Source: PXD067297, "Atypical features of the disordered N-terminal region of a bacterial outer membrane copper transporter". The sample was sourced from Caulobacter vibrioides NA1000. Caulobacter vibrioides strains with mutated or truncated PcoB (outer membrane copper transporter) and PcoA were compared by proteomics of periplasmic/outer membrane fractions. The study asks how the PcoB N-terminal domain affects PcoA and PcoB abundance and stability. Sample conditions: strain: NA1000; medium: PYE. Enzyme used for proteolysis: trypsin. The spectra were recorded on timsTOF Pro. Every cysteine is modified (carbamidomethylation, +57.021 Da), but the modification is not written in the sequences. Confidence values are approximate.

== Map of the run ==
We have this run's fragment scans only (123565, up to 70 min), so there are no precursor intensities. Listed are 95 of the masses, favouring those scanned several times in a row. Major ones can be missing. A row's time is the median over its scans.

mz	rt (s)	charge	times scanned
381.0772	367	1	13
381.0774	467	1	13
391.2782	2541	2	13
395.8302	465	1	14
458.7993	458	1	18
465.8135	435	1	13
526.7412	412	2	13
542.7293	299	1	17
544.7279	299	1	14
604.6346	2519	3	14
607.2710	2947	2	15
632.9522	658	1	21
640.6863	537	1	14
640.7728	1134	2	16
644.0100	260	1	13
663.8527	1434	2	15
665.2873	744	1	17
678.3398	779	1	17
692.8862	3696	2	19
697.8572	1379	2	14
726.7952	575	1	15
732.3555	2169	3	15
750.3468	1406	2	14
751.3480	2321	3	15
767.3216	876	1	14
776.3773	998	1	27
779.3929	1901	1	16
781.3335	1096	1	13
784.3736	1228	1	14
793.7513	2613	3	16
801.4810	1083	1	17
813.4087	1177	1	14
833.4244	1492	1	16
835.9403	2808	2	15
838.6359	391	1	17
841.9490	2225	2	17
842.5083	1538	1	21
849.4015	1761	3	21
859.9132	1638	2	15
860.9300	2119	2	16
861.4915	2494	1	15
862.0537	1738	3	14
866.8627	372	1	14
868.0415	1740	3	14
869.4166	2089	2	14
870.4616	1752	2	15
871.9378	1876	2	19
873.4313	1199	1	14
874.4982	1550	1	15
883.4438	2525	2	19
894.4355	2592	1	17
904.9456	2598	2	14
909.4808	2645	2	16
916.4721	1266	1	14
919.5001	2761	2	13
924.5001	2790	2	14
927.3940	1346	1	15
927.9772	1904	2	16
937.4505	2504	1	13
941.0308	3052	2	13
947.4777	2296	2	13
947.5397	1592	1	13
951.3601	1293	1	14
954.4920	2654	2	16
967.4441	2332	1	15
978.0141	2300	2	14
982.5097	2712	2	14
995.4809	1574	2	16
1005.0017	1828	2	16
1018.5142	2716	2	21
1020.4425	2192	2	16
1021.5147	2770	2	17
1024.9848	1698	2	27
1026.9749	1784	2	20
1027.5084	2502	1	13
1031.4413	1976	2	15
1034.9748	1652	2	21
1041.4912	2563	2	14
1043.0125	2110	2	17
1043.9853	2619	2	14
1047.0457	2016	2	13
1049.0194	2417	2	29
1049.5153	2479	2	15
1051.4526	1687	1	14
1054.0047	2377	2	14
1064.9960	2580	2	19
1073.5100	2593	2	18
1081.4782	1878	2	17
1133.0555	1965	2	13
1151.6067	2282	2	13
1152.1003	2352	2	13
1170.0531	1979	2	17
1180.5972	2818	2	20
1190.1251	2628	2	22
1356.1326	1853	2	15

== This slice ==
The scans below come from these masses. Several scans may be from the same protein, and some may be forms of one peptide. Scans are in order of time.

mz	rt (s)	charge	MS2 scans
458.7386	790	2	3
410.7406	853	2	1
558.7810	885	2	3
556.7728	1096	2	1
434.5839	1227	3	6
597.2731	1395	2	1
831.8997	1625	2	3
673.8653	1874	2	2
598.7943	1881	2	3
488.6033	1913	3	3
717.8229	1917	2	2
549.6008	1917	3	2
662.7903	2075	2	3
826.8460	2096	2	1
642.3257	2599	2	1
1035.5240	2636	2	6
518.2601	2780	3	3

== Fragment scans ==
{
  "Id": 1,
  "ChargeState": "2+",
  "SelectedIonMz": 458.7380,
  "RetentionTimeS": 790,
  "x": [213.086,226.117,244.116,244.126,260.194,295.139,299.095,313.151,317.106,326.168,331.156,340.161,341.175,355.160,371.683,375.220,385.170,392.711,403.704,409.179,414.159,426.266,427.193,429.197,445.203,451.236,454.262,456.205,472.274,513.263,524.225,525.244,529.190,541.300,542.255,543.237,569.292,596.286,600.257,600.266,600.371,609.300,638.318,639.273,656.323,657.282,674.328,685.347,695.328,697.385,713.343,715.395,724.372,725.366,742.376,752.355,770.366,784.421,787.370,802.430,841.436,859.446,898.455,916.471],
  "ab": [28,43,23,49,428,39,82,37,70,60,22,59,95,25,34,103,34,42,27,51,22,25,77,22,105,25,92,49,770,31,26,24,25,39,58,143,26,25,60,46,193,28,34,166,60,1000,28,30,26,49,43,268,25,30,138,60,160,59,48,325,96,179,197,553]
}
Labelled peaks:
mz,ion
260.194,y2 +LK
375.220,y3 +D
472.274,y4 +P
600.371,y5 +K
715.395,y6 +D
802.430,y7 +S
859.446,y8 +G
317.106,b4
445.203,b5 +K
542.255,b6 +P
657.282,b7 +D
770.366,b8 +L
454.262,y4-H2O
697.385,y6-H2O
784.421,y7-H2O
392.711,y7-H2O²⁺
841.436,y8-H2O
299.095,b4-H2O
427.193,b5-H2O
639.273,b7-H2O
752.355,b8-H2O
916.471,prec
213.086,internal-PD
244.126,internal-DK
326.168,internal-PDL
456.205,internal-DKPD
Proposed sequence: GGSDKPDLK - 99%

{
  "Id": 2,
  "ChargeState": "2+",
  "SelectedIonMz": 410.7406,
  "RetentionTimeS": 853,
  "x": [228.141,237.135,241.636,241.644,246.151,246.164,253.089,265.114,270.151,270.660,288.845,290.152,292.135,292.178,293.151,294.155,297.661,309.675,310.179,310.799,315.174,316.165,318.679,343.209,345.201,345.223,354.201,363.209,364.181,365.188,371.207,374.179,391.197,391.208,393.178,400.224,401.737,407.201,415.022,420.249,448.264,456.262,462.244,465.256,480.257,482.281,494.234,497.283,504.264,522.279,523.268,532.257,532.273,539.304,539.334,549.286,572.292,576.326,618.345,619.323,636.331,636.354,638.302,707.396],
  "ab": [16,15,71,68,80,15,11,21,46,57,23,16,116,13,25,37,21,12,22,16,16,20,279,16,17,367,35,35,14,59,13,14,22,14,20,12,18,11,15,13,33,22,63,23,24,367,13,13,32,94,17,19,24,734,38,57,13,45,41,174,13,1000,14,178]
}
Labelled peaks:
mz,ion
246.151,y2 +AR
345.223,y3 +V
482.281,y4 +H
241.644,y4²⁺
539.304,y5 +G
270.151,y5²⁺
636.354,y6 +P
318.679,y6²⁺
707.396,y7 +A
354.201,y7²⁺
465.256,y4-NH3
522.279,y5-NH3
619.323,y6-NH3
401.737,prec-H2O²⁺
237.135,internal-HV
294.155,internal-GHV
365.188,internal-GHVA
391.208,internal-PGHV
462.244,internal-PGHVA
Proposed sequence: LAPGHVAR - 99%

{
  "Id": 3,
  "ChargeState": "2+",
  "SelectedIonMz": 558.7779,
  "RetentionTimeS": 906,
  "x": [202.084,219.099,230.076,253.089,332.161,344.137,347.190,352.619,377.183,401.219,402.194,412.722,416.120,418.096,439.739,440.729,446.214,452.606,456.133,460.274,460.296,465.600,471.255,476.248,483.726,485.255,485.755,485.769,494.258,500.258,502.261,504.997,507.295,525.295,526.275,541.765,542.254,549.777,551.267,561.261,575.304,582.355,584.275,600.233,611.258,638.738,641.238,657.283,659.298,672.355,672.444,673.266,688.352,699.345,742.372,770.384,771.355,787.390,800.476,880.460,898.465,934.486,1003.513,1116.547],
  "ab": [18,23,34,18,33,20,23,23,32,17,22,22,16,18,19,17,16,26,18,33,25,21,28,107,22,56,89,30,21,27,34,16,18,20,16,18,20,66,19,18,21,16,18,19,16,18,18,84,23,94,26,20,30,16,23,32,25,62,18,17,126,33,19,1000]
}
Relative to scan 1, this peptide measures about 200.08 Da heavier. The peaks in common include scan 1's b6 and b7. Moved by the same mass: scan 1's y2 to 460.274 (y4 here), y3 to 575.304 (y5 here), y4 to 672.355 (y6 here).
Labelled peaks:
mz,ion
219.099,y2 +AE
347.190,y3 +K
460.274,y4 +L
575.304,y5 +D
672.355,y6 +P
202.084,b3 +GGS
542.254,b6 +DKP
657.283,b7 +D
898.465,b9 +LK
485.255,b10²⁺ +A
880.460,b9-H2O
440.729,b9-H2O²⁺
476.248,b10-H2O²⁺
549.777,prec-H2O²⁺
1116.547,prec
Proposed sequence: GGSDKPDLKAE - 99%

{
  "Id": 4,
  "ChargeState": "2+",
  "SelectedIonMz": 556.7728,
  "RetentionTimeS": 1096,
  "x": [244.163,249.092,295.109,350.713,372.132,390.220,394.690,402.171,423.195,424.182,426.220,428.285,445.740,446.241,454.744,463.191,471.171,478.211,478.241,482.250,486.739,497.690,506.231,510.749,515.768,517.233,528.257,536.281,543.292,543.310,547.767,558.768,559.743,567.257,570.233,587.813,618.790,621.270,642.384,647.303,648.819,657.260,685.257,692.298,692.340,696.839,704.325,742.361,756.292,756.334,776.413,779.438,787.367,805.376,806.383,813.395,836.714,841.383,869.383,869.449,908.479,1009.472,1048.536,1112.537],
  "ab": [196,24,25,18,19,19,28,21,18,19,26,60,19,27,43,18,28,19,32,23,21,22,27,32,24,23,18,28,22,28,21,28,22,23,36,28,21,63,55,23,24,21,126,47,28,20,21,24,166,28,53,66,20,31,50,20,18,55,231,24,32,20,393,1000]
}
Labelled peaks:
mz,ion
244.163,y2 +PK
428.285,y4 +AL
543.310,y5 +D
642.384,y6 +V
779.438,y7 +H
390.220,y7²⁺
908.479,y8 +E
454.744,y8²⁺
528.257,y9²⁺ +M[Oxidation]
471.171,b4
570.233,b5 +V
685.257,b6 +D
756.292,b7 +A
869.383,b8 +L
445.740,y8-H2O²⁺
506.231,b5-CH4SO
692.298,b7-CH4SO
805.376,b8-CH4SO
657.260,a6
841.383,a8
547.767,prec-H2O²⁺
1112.537,prec
423.195,internal-HVDA
Proposed sequence: GM[Oxidation]EHVDALPK - 99%

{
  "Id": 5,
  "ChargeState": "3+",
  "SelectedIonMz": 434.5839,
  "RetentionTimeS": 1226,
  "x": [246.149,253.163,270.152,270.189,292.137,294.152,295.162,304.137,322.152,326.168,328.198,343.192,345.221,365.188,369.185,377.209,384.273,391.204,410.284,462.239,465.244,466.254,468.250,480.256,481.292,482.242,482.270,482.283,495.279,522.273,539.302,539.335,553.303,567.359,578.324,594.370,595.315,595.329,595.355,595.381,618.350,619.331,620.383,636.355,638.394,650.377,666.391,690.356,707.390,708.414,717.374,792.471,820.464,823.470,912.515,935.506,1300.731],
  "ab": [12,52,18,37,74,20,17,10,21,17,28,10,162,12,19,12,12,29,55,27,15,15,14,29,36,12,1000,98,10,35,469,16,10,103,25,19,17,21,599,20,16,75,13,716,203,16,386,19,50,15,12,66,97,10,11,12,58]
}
Compared with scan 2, the neutral mass is about 481.26 Da heavier. Recurring here: that scan's y3, y4, y5, y5²⁺, y6 and y7.
Labelled peaks:
mz,ion
345.221,y3 +VAR
482.283,y4 +H
539.302,y5 +G
270.152,y5²⁺
636.355,y6 +P
707.390,y7 +A
935.506,y9 +DL
468.250,y9²⁺
270.189,b2 +LR
482.270,b4 +PD
595.355,b5 +L
666.391,b6 +A
820.464,b8 +PG
328.198,y3-NH3
522.273,y5-NH3
619.331,y6-NH3
690.356,y7-NH3
253.163,b2-NH3
465.244,b4-NH3
578.324,b5-NH3
567.359,a5
638.394,a6
792.471,a8
292.137,internal-PGH
294.152,internal-GHV
326.168,internal-PDL
369.185,internal-RPD
Proposed sequence: LRPDLAPGHVAR - 99%

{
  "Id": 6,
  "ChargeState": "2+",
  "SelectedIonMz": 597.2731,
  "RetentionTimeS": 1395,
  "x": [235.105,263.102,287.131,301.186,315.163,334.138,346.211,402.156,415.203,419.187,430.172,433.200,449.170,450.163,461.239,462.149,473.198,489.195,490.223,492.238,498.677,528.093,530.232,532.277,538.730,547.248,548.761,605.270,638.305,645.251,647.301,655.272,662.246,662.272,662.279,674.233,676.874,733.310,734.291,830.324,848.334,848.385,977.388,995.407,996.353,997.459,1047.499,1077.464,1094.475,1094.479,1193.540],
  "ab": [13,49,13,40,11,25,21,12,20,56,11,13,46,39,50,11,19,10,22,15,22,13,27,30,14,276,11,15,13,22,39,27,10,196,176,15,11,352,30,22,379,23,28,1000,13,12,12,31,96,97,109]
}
Labelled peaks:
mz,ion
419.187,y3 +DRE
490.223,y4 +A
547.248,y5 +G
662.272,y6 +D
733.310,y7 +A
848.334,y8 +D
995.407,y9 +F
1094.475,y10 +V
346.211,b3 +VVF
461.239,b4 +D
532.277,b5 +A
647.301,b6 +D
287.131,y2-NH3
402.156,y3-NH3
473.198,y4-NH3
645.251,y6-NH3
830.324,y8-H2O
977.388,y9-H2O
489.195,y9-H2O²⁺
538.730,y10-H2O²⁺
1193.540,prec
235.105,internal-FD-CO
263.102,internal-FD
334.138,internal-FDA
Proposed sequence: VVFDADGADRE - 99%

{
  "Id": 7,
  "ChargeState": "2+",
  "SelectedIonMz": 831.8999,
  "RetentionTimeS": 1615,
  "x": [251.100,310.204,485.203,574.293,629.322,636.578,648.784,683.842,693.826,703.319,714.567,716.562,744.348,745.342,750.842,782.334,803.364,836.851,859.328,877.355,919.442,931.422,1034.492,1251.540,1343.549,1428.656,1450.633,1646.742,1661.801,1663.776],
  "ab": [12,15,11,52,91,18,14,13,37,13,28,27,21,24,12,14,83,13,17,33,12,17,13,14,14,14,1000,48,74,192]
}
Labelled peaks:
mz,ion
574.293,y6
803.364,y9 +GGD
931.422,y10 +Q
648.784,y13²⁺ +FM[Oxidation]A
1450.633,y15 +PG
Proposed sequence: VIPGFM[Oxidation]AQGGDPSGTGR - 90%

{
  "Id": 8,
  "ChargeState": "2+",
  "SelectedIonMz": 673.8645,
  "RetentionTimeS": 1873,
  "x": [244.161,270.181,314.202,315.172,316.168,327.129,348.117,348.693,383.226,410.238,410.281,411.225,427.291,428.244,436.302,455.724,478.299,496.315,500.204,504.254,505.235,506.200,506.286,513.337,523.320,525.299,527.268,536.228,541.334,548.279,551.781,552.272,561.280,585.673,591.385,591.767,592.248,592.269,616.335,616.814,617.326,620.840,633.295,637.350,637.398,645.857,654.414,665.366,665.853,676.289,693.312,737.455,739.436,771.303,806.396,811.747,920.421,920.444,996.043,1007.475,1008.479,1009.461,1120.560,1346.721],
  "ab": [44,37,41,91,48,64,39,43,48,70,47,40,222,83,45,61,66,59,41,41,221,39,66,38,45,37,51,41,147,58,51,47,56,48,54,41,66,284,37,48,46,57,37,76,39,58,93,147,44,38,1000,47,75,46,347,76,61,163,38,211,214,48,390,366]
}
Labelled peaks:
mz,ion
505.235,y5
592.269,y6 +S
693.312,y7 +T
806.396,y8 +I
920.444,y9 +N
1007.475,y10 +S
1120.560,y11 +I
617.326,y12²⁺ +L
427.291,b4
541.334,b5 +N
654.414,b6 +I
676.289,y7-NH3
551.781,y11-H2O²⁺
552.272,y11-NH3²⁺
523.320,b5-H2O
637.398,b6-NH3
737.455,b7-H2O
513.337,a5
1346.721,prec
1008.479,y10 iso1
Proposed sequence: ILISNITSSAGDR - 99%

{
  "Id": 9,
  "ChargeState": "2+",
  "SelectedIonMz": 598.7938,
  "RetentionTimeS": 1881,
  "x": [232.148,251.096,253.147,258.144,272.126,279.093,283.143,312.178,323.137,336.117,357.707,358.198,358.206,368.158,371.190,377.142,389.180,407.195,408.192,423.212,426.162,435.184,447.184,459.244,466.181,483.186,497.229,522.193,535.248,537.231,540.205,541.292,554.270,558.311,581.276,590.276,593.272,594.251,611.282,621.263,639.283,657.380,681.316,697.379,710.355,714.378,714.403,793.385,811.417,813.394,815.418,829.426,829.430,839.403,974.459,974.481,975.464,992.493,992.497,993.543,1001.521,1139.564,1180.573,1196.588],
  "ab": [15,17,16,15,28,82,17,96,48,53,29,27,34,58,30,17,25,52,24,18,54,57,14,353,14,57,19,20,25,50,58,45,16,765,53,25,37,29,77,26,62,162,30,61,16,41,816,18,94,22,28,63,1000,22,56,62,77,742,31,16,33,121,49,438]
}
Labelled peaks:
mz,ion
312.178,y2 +HR
459.244,y3 +F
558.311,y4 +V
657.380,y5 +V
714.403,y6 +G
357.707,y6²⁺
829.430,y7 +D
992.497,y8 +Y
1139.564,y9 +F
368.158,b3 +GFY
483.186,b4 +D
540.205,b5 +G
639.283,b6 +V
541.292,y4-NH3
697.379,y6-NH3
811.417,y7-H2O
974.481,y8-H2O
975.464,y8-NH3
522.193,b5-H2O
621.263,b6-H2O
611.282,a6
590.276,prec-NH3²⁺
1196.588,prec
336.117,internal-YDG
371.190,internal-DGVV
426.162,internal-FYD
435.184,internal-YDGV
Proposed sequence: GFYDGVVFHR - 99%

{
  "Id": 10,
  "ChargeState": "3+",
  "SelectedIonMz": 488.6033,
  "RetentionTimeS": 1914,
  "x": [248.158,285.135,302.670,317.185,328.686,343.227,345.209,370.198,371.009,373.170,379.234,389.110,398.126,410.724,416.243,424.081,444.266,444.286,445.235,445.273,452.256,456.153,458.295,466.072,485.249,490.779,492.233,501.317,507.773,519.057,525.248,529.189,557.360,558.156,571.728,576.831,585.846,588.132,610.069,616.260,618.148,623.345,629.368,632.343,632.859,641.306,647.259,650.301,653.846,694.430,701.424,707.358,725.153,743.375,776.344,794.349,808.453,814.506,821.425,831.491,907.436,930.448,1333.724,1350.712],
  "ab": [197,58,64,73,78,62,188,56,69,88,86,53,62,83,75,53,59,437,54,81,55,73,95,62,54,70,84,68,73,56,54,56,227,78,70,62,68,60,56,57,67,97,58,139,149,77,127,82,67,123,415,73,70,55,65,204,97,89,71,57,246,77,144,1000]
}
Labelled peaks:
mz,ion
248.158,y2 +TK
444.286,y4 +PV
557.360,y5 +L
694.430,y6 +H
831.491,y7 +H
416.243,y7²⁺
632.343,y11²⁺
1350.712,y12 +S
907.436,b8
623.345,y11-H2O²⁺
373.170,internal-SGLD
Proposed sequence: LSGLDFHHLPVTK - 99%

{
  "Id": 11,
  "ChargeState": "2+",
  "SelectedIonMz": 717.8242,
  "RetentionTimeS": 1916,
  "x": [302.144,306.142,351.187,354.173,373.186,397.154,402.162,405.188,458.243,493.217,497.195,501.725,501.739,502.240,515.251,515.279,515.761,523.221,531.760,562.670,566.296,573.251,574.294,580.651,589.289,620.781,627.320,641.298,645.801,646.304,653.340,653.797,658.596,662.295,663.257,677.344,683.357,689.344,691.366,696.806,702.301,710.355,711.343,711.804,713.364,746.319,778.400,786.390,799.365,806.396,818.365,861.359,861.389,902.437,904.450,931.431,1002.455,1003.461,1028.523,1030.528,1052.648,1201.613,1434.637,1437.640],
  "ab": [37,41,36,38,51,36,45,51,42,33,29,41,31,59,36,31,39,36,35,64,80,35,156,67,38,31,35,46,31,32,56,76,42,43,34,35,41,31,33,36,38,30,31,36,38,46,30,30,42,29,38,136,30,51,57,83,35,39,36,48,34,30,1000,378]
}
Labelled peaks:
mz,ion
574.294,y6
931.431,y10
1002.455,y11 +A
501.739,y11²⁺
302.144,b3 +PGF
746.319,b8
861.359,b9 +D
373.186,y4-NH3
493.217,y11-NH3²⁺
1434.637,prec
1003.461,y11 iso1
Proposed sequence: PGFMAQGGDPSGTGR - 40% or another sequence or form - 60%

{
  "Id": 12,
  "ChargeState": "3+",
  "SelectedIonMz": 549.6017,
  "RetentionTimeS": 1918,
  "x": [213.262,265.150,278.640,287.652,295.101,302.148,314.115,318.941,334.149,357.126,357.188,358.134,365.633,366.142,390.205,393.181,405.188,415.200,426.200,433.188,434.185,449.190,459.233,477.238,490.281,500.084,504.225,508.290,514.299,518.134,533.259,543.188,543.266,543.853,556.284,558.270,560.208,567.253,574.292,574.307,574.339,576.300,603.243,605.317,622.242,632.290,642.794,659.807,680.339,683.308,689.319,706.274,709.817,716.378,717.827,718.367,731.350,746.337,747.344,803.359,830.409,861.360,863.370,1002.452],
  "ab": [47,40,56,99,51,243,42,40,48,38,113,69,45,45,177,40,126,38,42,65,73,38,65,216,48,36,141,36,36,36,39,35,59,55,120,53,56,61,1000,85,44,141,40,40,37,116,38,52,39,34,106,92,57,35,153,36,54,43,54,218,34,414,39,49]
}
Labelled peaks:
mz,ion
390.205,y4
477.238,y5 +S
574.292,y6 +P
287.652,y6²⁺
689.319,y7 +D
746.337,y8 +G
803.359,y9 +G
1002.452,y11 +AQ
567.253,y12²⁺ +M
717.827,y15²⁺ +PGF
514.299,b5
716.378,b7 +MA
459.233,y5-H2O
556.284,y6-H2O
278.640,y6-H2O²⁺
393.181,y9-H2O²⁺
302.148,internal-PGF
358.134,internal-QGGD
433.188,internal-PGFM
504.225,internal-PGFMA
Proposed sequence: VIPGFMAQGGDPSGTGR - 99%

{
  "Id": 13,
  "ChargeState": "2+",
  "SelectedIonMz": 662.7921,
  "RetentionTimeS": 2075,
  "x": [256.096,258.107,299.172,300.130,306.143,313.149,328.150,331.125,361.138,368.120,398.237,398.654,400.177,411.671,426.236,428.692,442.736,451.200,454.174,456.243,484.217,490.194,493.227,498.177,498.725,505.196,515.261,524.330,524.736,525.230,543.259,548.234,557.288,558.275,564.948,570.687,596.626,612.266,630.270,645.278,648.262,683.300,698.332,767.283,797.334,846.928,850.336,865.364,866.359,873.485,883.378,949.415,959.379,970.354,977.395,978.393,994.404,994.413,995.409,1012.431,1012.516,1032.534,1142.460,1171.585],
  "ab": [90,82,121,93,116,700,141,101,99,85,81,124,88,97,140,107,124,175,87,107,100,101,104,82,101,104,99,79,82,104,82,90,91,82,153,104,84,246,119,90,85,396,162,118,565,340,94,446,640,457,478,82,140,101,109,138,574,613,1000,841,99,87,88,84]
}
Labelled peaks:
mz,ion
313.149,b3 +TPN
525.230,b5 +PD
612.266,b6 +S
683.300,b7 +A
797.334,b8 +N
1012.431,b10 +SQ
866.359,b9-H2O
994.413,b10-H2O
995.409,b10-NH3
1142.460,b11-NH3
Proposed sequence: TPNPDSANSQFF - 98%

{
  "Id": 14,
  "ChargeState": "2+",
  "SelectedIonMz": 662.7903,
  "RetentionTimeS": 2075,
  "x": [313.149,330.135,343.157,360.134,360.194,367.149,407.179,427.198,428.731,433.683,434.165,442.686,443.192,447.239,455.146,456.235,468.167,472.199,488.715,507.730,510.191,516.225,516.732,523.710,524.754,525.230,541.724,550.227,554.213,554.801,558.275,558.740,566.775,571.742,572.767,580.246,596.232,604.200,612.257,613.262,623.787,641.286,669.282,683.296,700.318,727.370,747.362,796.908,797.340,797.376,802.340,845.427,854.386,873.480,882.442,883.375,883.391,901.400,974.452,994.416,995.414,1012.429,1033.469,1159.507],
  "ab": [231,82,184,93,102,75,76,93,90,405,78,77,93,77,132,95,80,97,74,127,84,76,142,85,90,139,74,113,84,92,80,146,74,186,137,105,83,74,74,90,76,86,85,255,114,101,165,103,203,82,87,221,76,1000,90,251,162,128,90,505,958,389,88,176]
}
Same precursor as scan 13 and at about the same time. Shared peaks include that scan's b3, b5, b6, b7, b8 and b10.
Labelled peaks:
mz,ion
313.149,b3 +TPN
525.230,b5 +PD
612.257,b6 +S
683.296,b7 +A
797.340,b8 +N
1012.429,b10 +SQ
994.416,b10-H2O
Proposed sequence: TPNPDSANSQFF - 99%

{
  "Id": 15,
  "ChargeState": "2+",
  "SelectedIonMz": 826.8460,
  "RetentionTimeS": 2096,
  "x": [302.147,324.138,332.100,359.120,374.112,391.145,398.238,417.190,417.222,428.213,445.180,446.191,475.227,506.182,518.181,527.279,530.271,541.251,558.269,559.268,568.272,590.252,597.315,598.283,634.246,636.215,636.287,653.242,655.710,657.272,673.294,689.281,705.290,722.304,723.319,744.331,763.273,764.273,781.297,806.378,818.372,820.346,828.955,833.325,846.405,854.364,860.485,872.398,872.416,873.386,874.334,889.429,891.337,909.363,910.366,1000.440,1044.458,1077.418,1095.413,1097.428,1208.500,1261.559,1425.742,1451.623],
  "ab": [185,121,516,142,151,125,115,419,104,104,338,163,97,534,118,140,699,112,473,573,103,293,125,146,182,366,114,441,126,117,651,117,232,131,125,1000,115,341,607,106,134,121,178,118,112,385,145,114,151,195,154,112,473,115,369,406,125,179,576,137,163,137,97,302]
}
Labelled peaks:
mz,ion
391.145,y3 +DQE
506.182,y4 +D
653.242,y5 +F
781.297,y6 +Q
909.363,y7 +Q
1095.413,y9 +DA
1208.500,y10 +L
332.100,b3 +GCN
445.180,b4 +I
558.269,b5 +L
673.294,b6 +D
744.331,b7 +A
872.398,b8 +Q
1000.440,b9 +Q
374.112,y3-NH3
636.215,y5-NH3
764.273,y6-NH3
891.337,y7-H2O
1077.418,y9-H2O
541.251,b5-NH3
417.190,a4
530.271,a5
359.120,internal-DDQ
428.213,internal-LDAQ
475.227,internal-AQQF
Proposed sequence: GCNILDAQQFDDQE - 99%

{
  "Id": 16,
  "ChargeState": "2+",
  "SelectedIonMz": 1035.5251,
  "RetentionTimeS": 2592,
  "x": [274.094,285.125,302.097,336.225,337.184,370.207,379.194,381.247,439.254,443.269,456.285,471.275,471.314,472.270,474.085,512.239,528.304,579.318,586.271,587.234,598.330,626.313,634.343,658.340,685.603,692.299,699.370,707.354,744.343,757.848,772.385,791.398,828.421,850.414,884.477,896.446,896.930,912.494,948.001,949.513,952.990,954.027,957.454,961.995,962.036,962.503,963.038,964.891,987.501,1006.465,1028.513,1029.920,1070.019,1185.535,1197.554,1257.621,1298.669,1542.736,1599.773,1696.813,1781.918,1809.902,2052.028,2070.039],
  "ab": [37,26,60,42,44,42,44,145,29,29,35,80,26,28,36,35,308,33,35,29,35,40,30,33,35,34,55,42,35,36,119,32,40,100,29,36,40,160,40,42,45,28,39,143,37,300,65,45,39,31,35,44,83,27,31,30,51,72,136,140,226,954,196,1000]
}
Labelled peaks:
mz,ion
471.275,y4
528.304,y5 +G
1257.621,y12
912.494,b9
1298.669,b13
707.354,b14²⁺ +D
1542.736,b15 +E
1599.773,b16 +G
1696.813,b17 +P
1809.902,b18 +I
961.995,b19²⁺ +I
896.446,b18-H2O²⁺
952.990,b19-H2O²⁺
1781.918,a18
2070.039,prec
302.097,internal-DEG
381.247,internal-GPII
962.503,b19²⁺ iso1
Proposed sequence: LIGASAHYVTGDLDEGPIIE - 90%

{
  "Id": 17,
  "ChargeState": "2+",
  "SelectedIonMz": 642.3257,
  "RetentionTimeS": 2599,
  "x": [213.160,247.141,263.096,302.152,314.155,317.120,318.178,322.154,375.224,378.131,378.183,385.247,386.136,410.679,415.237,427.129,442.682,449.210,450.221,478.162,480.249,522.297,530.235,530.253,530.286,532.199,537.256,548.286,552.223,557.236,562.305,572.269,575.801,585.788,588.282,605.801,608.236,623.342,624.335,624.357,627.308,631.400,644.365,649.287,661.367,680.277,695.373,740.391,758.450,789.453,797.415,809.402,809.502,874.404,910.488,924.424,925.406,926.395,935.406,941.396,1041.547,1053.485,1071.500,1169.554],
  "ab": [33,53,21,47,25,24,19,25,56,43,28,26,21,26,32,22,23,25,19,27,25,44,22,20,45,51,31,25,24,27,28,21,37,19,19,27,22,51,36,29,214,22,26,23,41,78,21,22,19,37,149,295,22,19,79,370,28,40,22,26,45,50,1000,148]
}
Labelled peaks:
mz,ion
375.224,y3 +LDK
522.297,y4 +F
623.342,y5 +T
809.402,y7 +DA
924.424,y8 +D
1071.500,y9 +F
585.788,y10²⁺ +V
213.160,b2 +IV
1053.485,y9-H2O
572.269,b5-H2O
378.131,internal-FDD
Proposed sequence: IVFDDATFLDK - 99%

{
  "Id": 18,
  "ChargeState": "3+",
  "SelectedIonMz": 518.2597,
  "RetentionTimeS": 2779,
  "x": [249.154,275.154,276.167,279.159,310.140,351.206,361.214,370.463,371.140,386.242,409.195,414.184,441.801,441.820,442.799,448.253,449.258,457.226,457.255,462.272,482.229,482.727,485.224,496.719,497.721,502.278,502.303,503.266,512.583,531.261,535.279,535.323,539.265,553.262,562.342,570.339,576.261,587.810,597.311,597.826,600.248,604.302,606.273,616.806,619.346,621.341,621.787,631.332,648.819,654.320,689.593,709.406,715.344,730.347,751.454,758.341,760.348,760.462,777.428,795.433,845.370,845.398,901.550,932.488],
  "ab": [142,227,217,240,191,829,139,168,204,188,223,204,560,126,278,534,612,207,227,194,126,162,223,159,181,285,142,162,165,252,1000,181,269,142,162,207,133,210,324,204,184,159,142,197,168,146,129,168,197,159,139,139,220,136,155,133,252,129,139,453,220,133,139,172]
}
Labelled peaks:
mz,ion
351.206,y3 +GFK
448.253,y4 +P
795.433,y7 +SFL
932.488,y8 +H
535.279,y9²⁺ +H
371.140,b3 +CIN[Ammonia-loss]
758.341,b6 +IHH
845.370,b7 +S
496.719,b8²⁺ +F
553.262,b9²⁺ +L
777.428,y7-H2O
631.332,y11-H2O²⁺
414.184,b7-H2O²⁺
621.787,b11-NH3²⁺
512.583,prec-NH3³⁺
485.224,internal-N[Ammonia-loss]IHH
Proposed sequence: CIN[Ammonia-loss]IHHSFLPGFK - 70% or another sequence or form - 30%

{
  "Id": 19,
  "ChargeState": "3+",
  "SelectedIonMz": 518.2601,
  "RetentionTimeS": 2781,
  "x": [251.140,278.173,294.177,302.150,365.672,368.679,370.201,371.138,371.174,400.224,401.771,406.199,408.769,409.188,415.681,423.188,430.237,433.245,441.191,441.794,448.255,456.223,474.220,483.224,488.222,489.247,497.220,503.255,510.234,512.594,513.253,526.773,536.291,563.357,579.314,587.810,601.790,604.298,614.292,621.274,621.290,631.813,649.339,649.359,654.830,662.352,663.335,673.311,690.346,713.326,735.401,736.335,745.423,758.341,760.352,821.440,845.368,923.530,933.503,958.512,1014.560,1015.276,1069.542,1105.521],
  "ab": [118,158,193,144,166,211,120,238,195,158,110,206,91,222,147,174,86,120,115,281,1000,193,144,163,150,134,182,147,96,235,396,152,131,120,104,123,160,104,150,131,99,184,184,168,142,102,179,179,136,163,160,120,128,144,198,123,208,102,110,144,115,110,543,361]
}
Labelled peaks:
mz,ion
294.177,y2 +FK
448.255,y4 +PG
1069.542,y9
371.138,b3 +CIN[Ammonia-loss]
621.274,b5 +IH
758.341,b6 +H
845.368,b7 +S
423.188,b7²⁺
1105.521,b9 +FL
601.790,b10²⁺ +P
526.773,y9-NH3²⁺
631.813,y11-NH3²⁺
621.290,b11-H2O²⁺
512.594,prec-NH3³⁺
302.150,internal-PGF
Proposed sequence: CIN[Ammonia-loss]IHHSFLPGFK - 40% or another sequence or form - 60%

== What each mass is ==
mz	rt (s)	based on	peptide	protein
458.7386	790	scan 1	GGSDKPDLK	Peptidyl-prolyl cis-trans isomerase (A0A0H3C7Y1)
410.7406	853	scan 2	LAPGHVAR	Peptidyl-prolyl cis-trans isomerase (A0A0H3C7Y1)
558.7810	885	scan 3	GGSDKPDLKAE	Peptidyl-prolyl cis-trans isomerase (A0A0H3C7Y1)
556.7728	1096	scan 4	GM[Oxidation]EHVDALPK	Peptidyl-prolyl cis-trans isomerase (A0A0H3C7Y1)
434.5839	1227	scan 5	LRPDLAPGHVAR	Peptidyl-prolyl cis-trans isomerase (A0A0H3C7Y1)
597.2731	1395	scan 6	VVFDADGADRE	purU
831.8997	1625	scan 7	VIPGFM[Oxidation]AQGGDPSGTGR	Peptidyl-prolyl cis-trans isomerase (A0A0H3C7Y1)
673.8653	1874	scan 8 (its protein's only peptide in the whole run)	ILISNITSSAGDR	Endopygalactorunase (A0A0H3C448) (rests on one peptide)
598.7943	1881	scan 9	GFYDGVVFHR	Peptidyl-prolyl cis-trans isomerase (A0A0H3C7Y1)
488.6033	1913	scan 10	LSGLDFHHLPVTK	purU
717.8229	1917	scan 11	PGFMAQGGDPSGTGR (only a guess)	Peptidyl-prolyl cis-trans isomerase (A0A0H3C7Y1), if the peptide is right
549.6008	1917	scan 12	VIPGFMAQGGDPSGTGR	Peptidyl-prolyl cis-trans isomerase (A0A0H3C7Y1)
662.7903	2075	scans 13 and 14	TPNPDSANSQFF	Peptidyl-prolyl cis-trans isomerase (A0A0H3C7Y1)
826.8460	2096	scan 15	GCNILDAQQFDDQE	purU
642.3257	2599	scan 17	IVFDDATFLDK	Peptidyl-prolyl cis-trans isomerase (A0A0H3C7Y1)
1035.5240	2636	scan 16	LIGASAHYVTGDLDEGPIIE	purU
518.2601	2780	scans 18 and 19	CIN[Ammonia-loss]IHHSFLPGFK (uncertain)	purU, if the peptide is right

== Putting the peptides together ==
- Scans 1, 2, 3, 4, 5, 7, 9, 12, 13, 14 and 17: 9 peptides of Peptidyl-prolyl cis-trans isomerase (CCNA_01655, A0A0H3C7Y1). These scans cover residues 22-33, 41-78, 94-116 and 127-136 of its 155 residues. Scan 11 may belong here too.
- Scans 6, 10, 15 and 16: 4 peptides of Formyltetrahydrofolate deformylase (purU, A0A0H3CE68). These scans cover residues 25-38, 46-56, 128-140 and 210-229 of its 280 residues. Scans 18 and 19 may belong here too.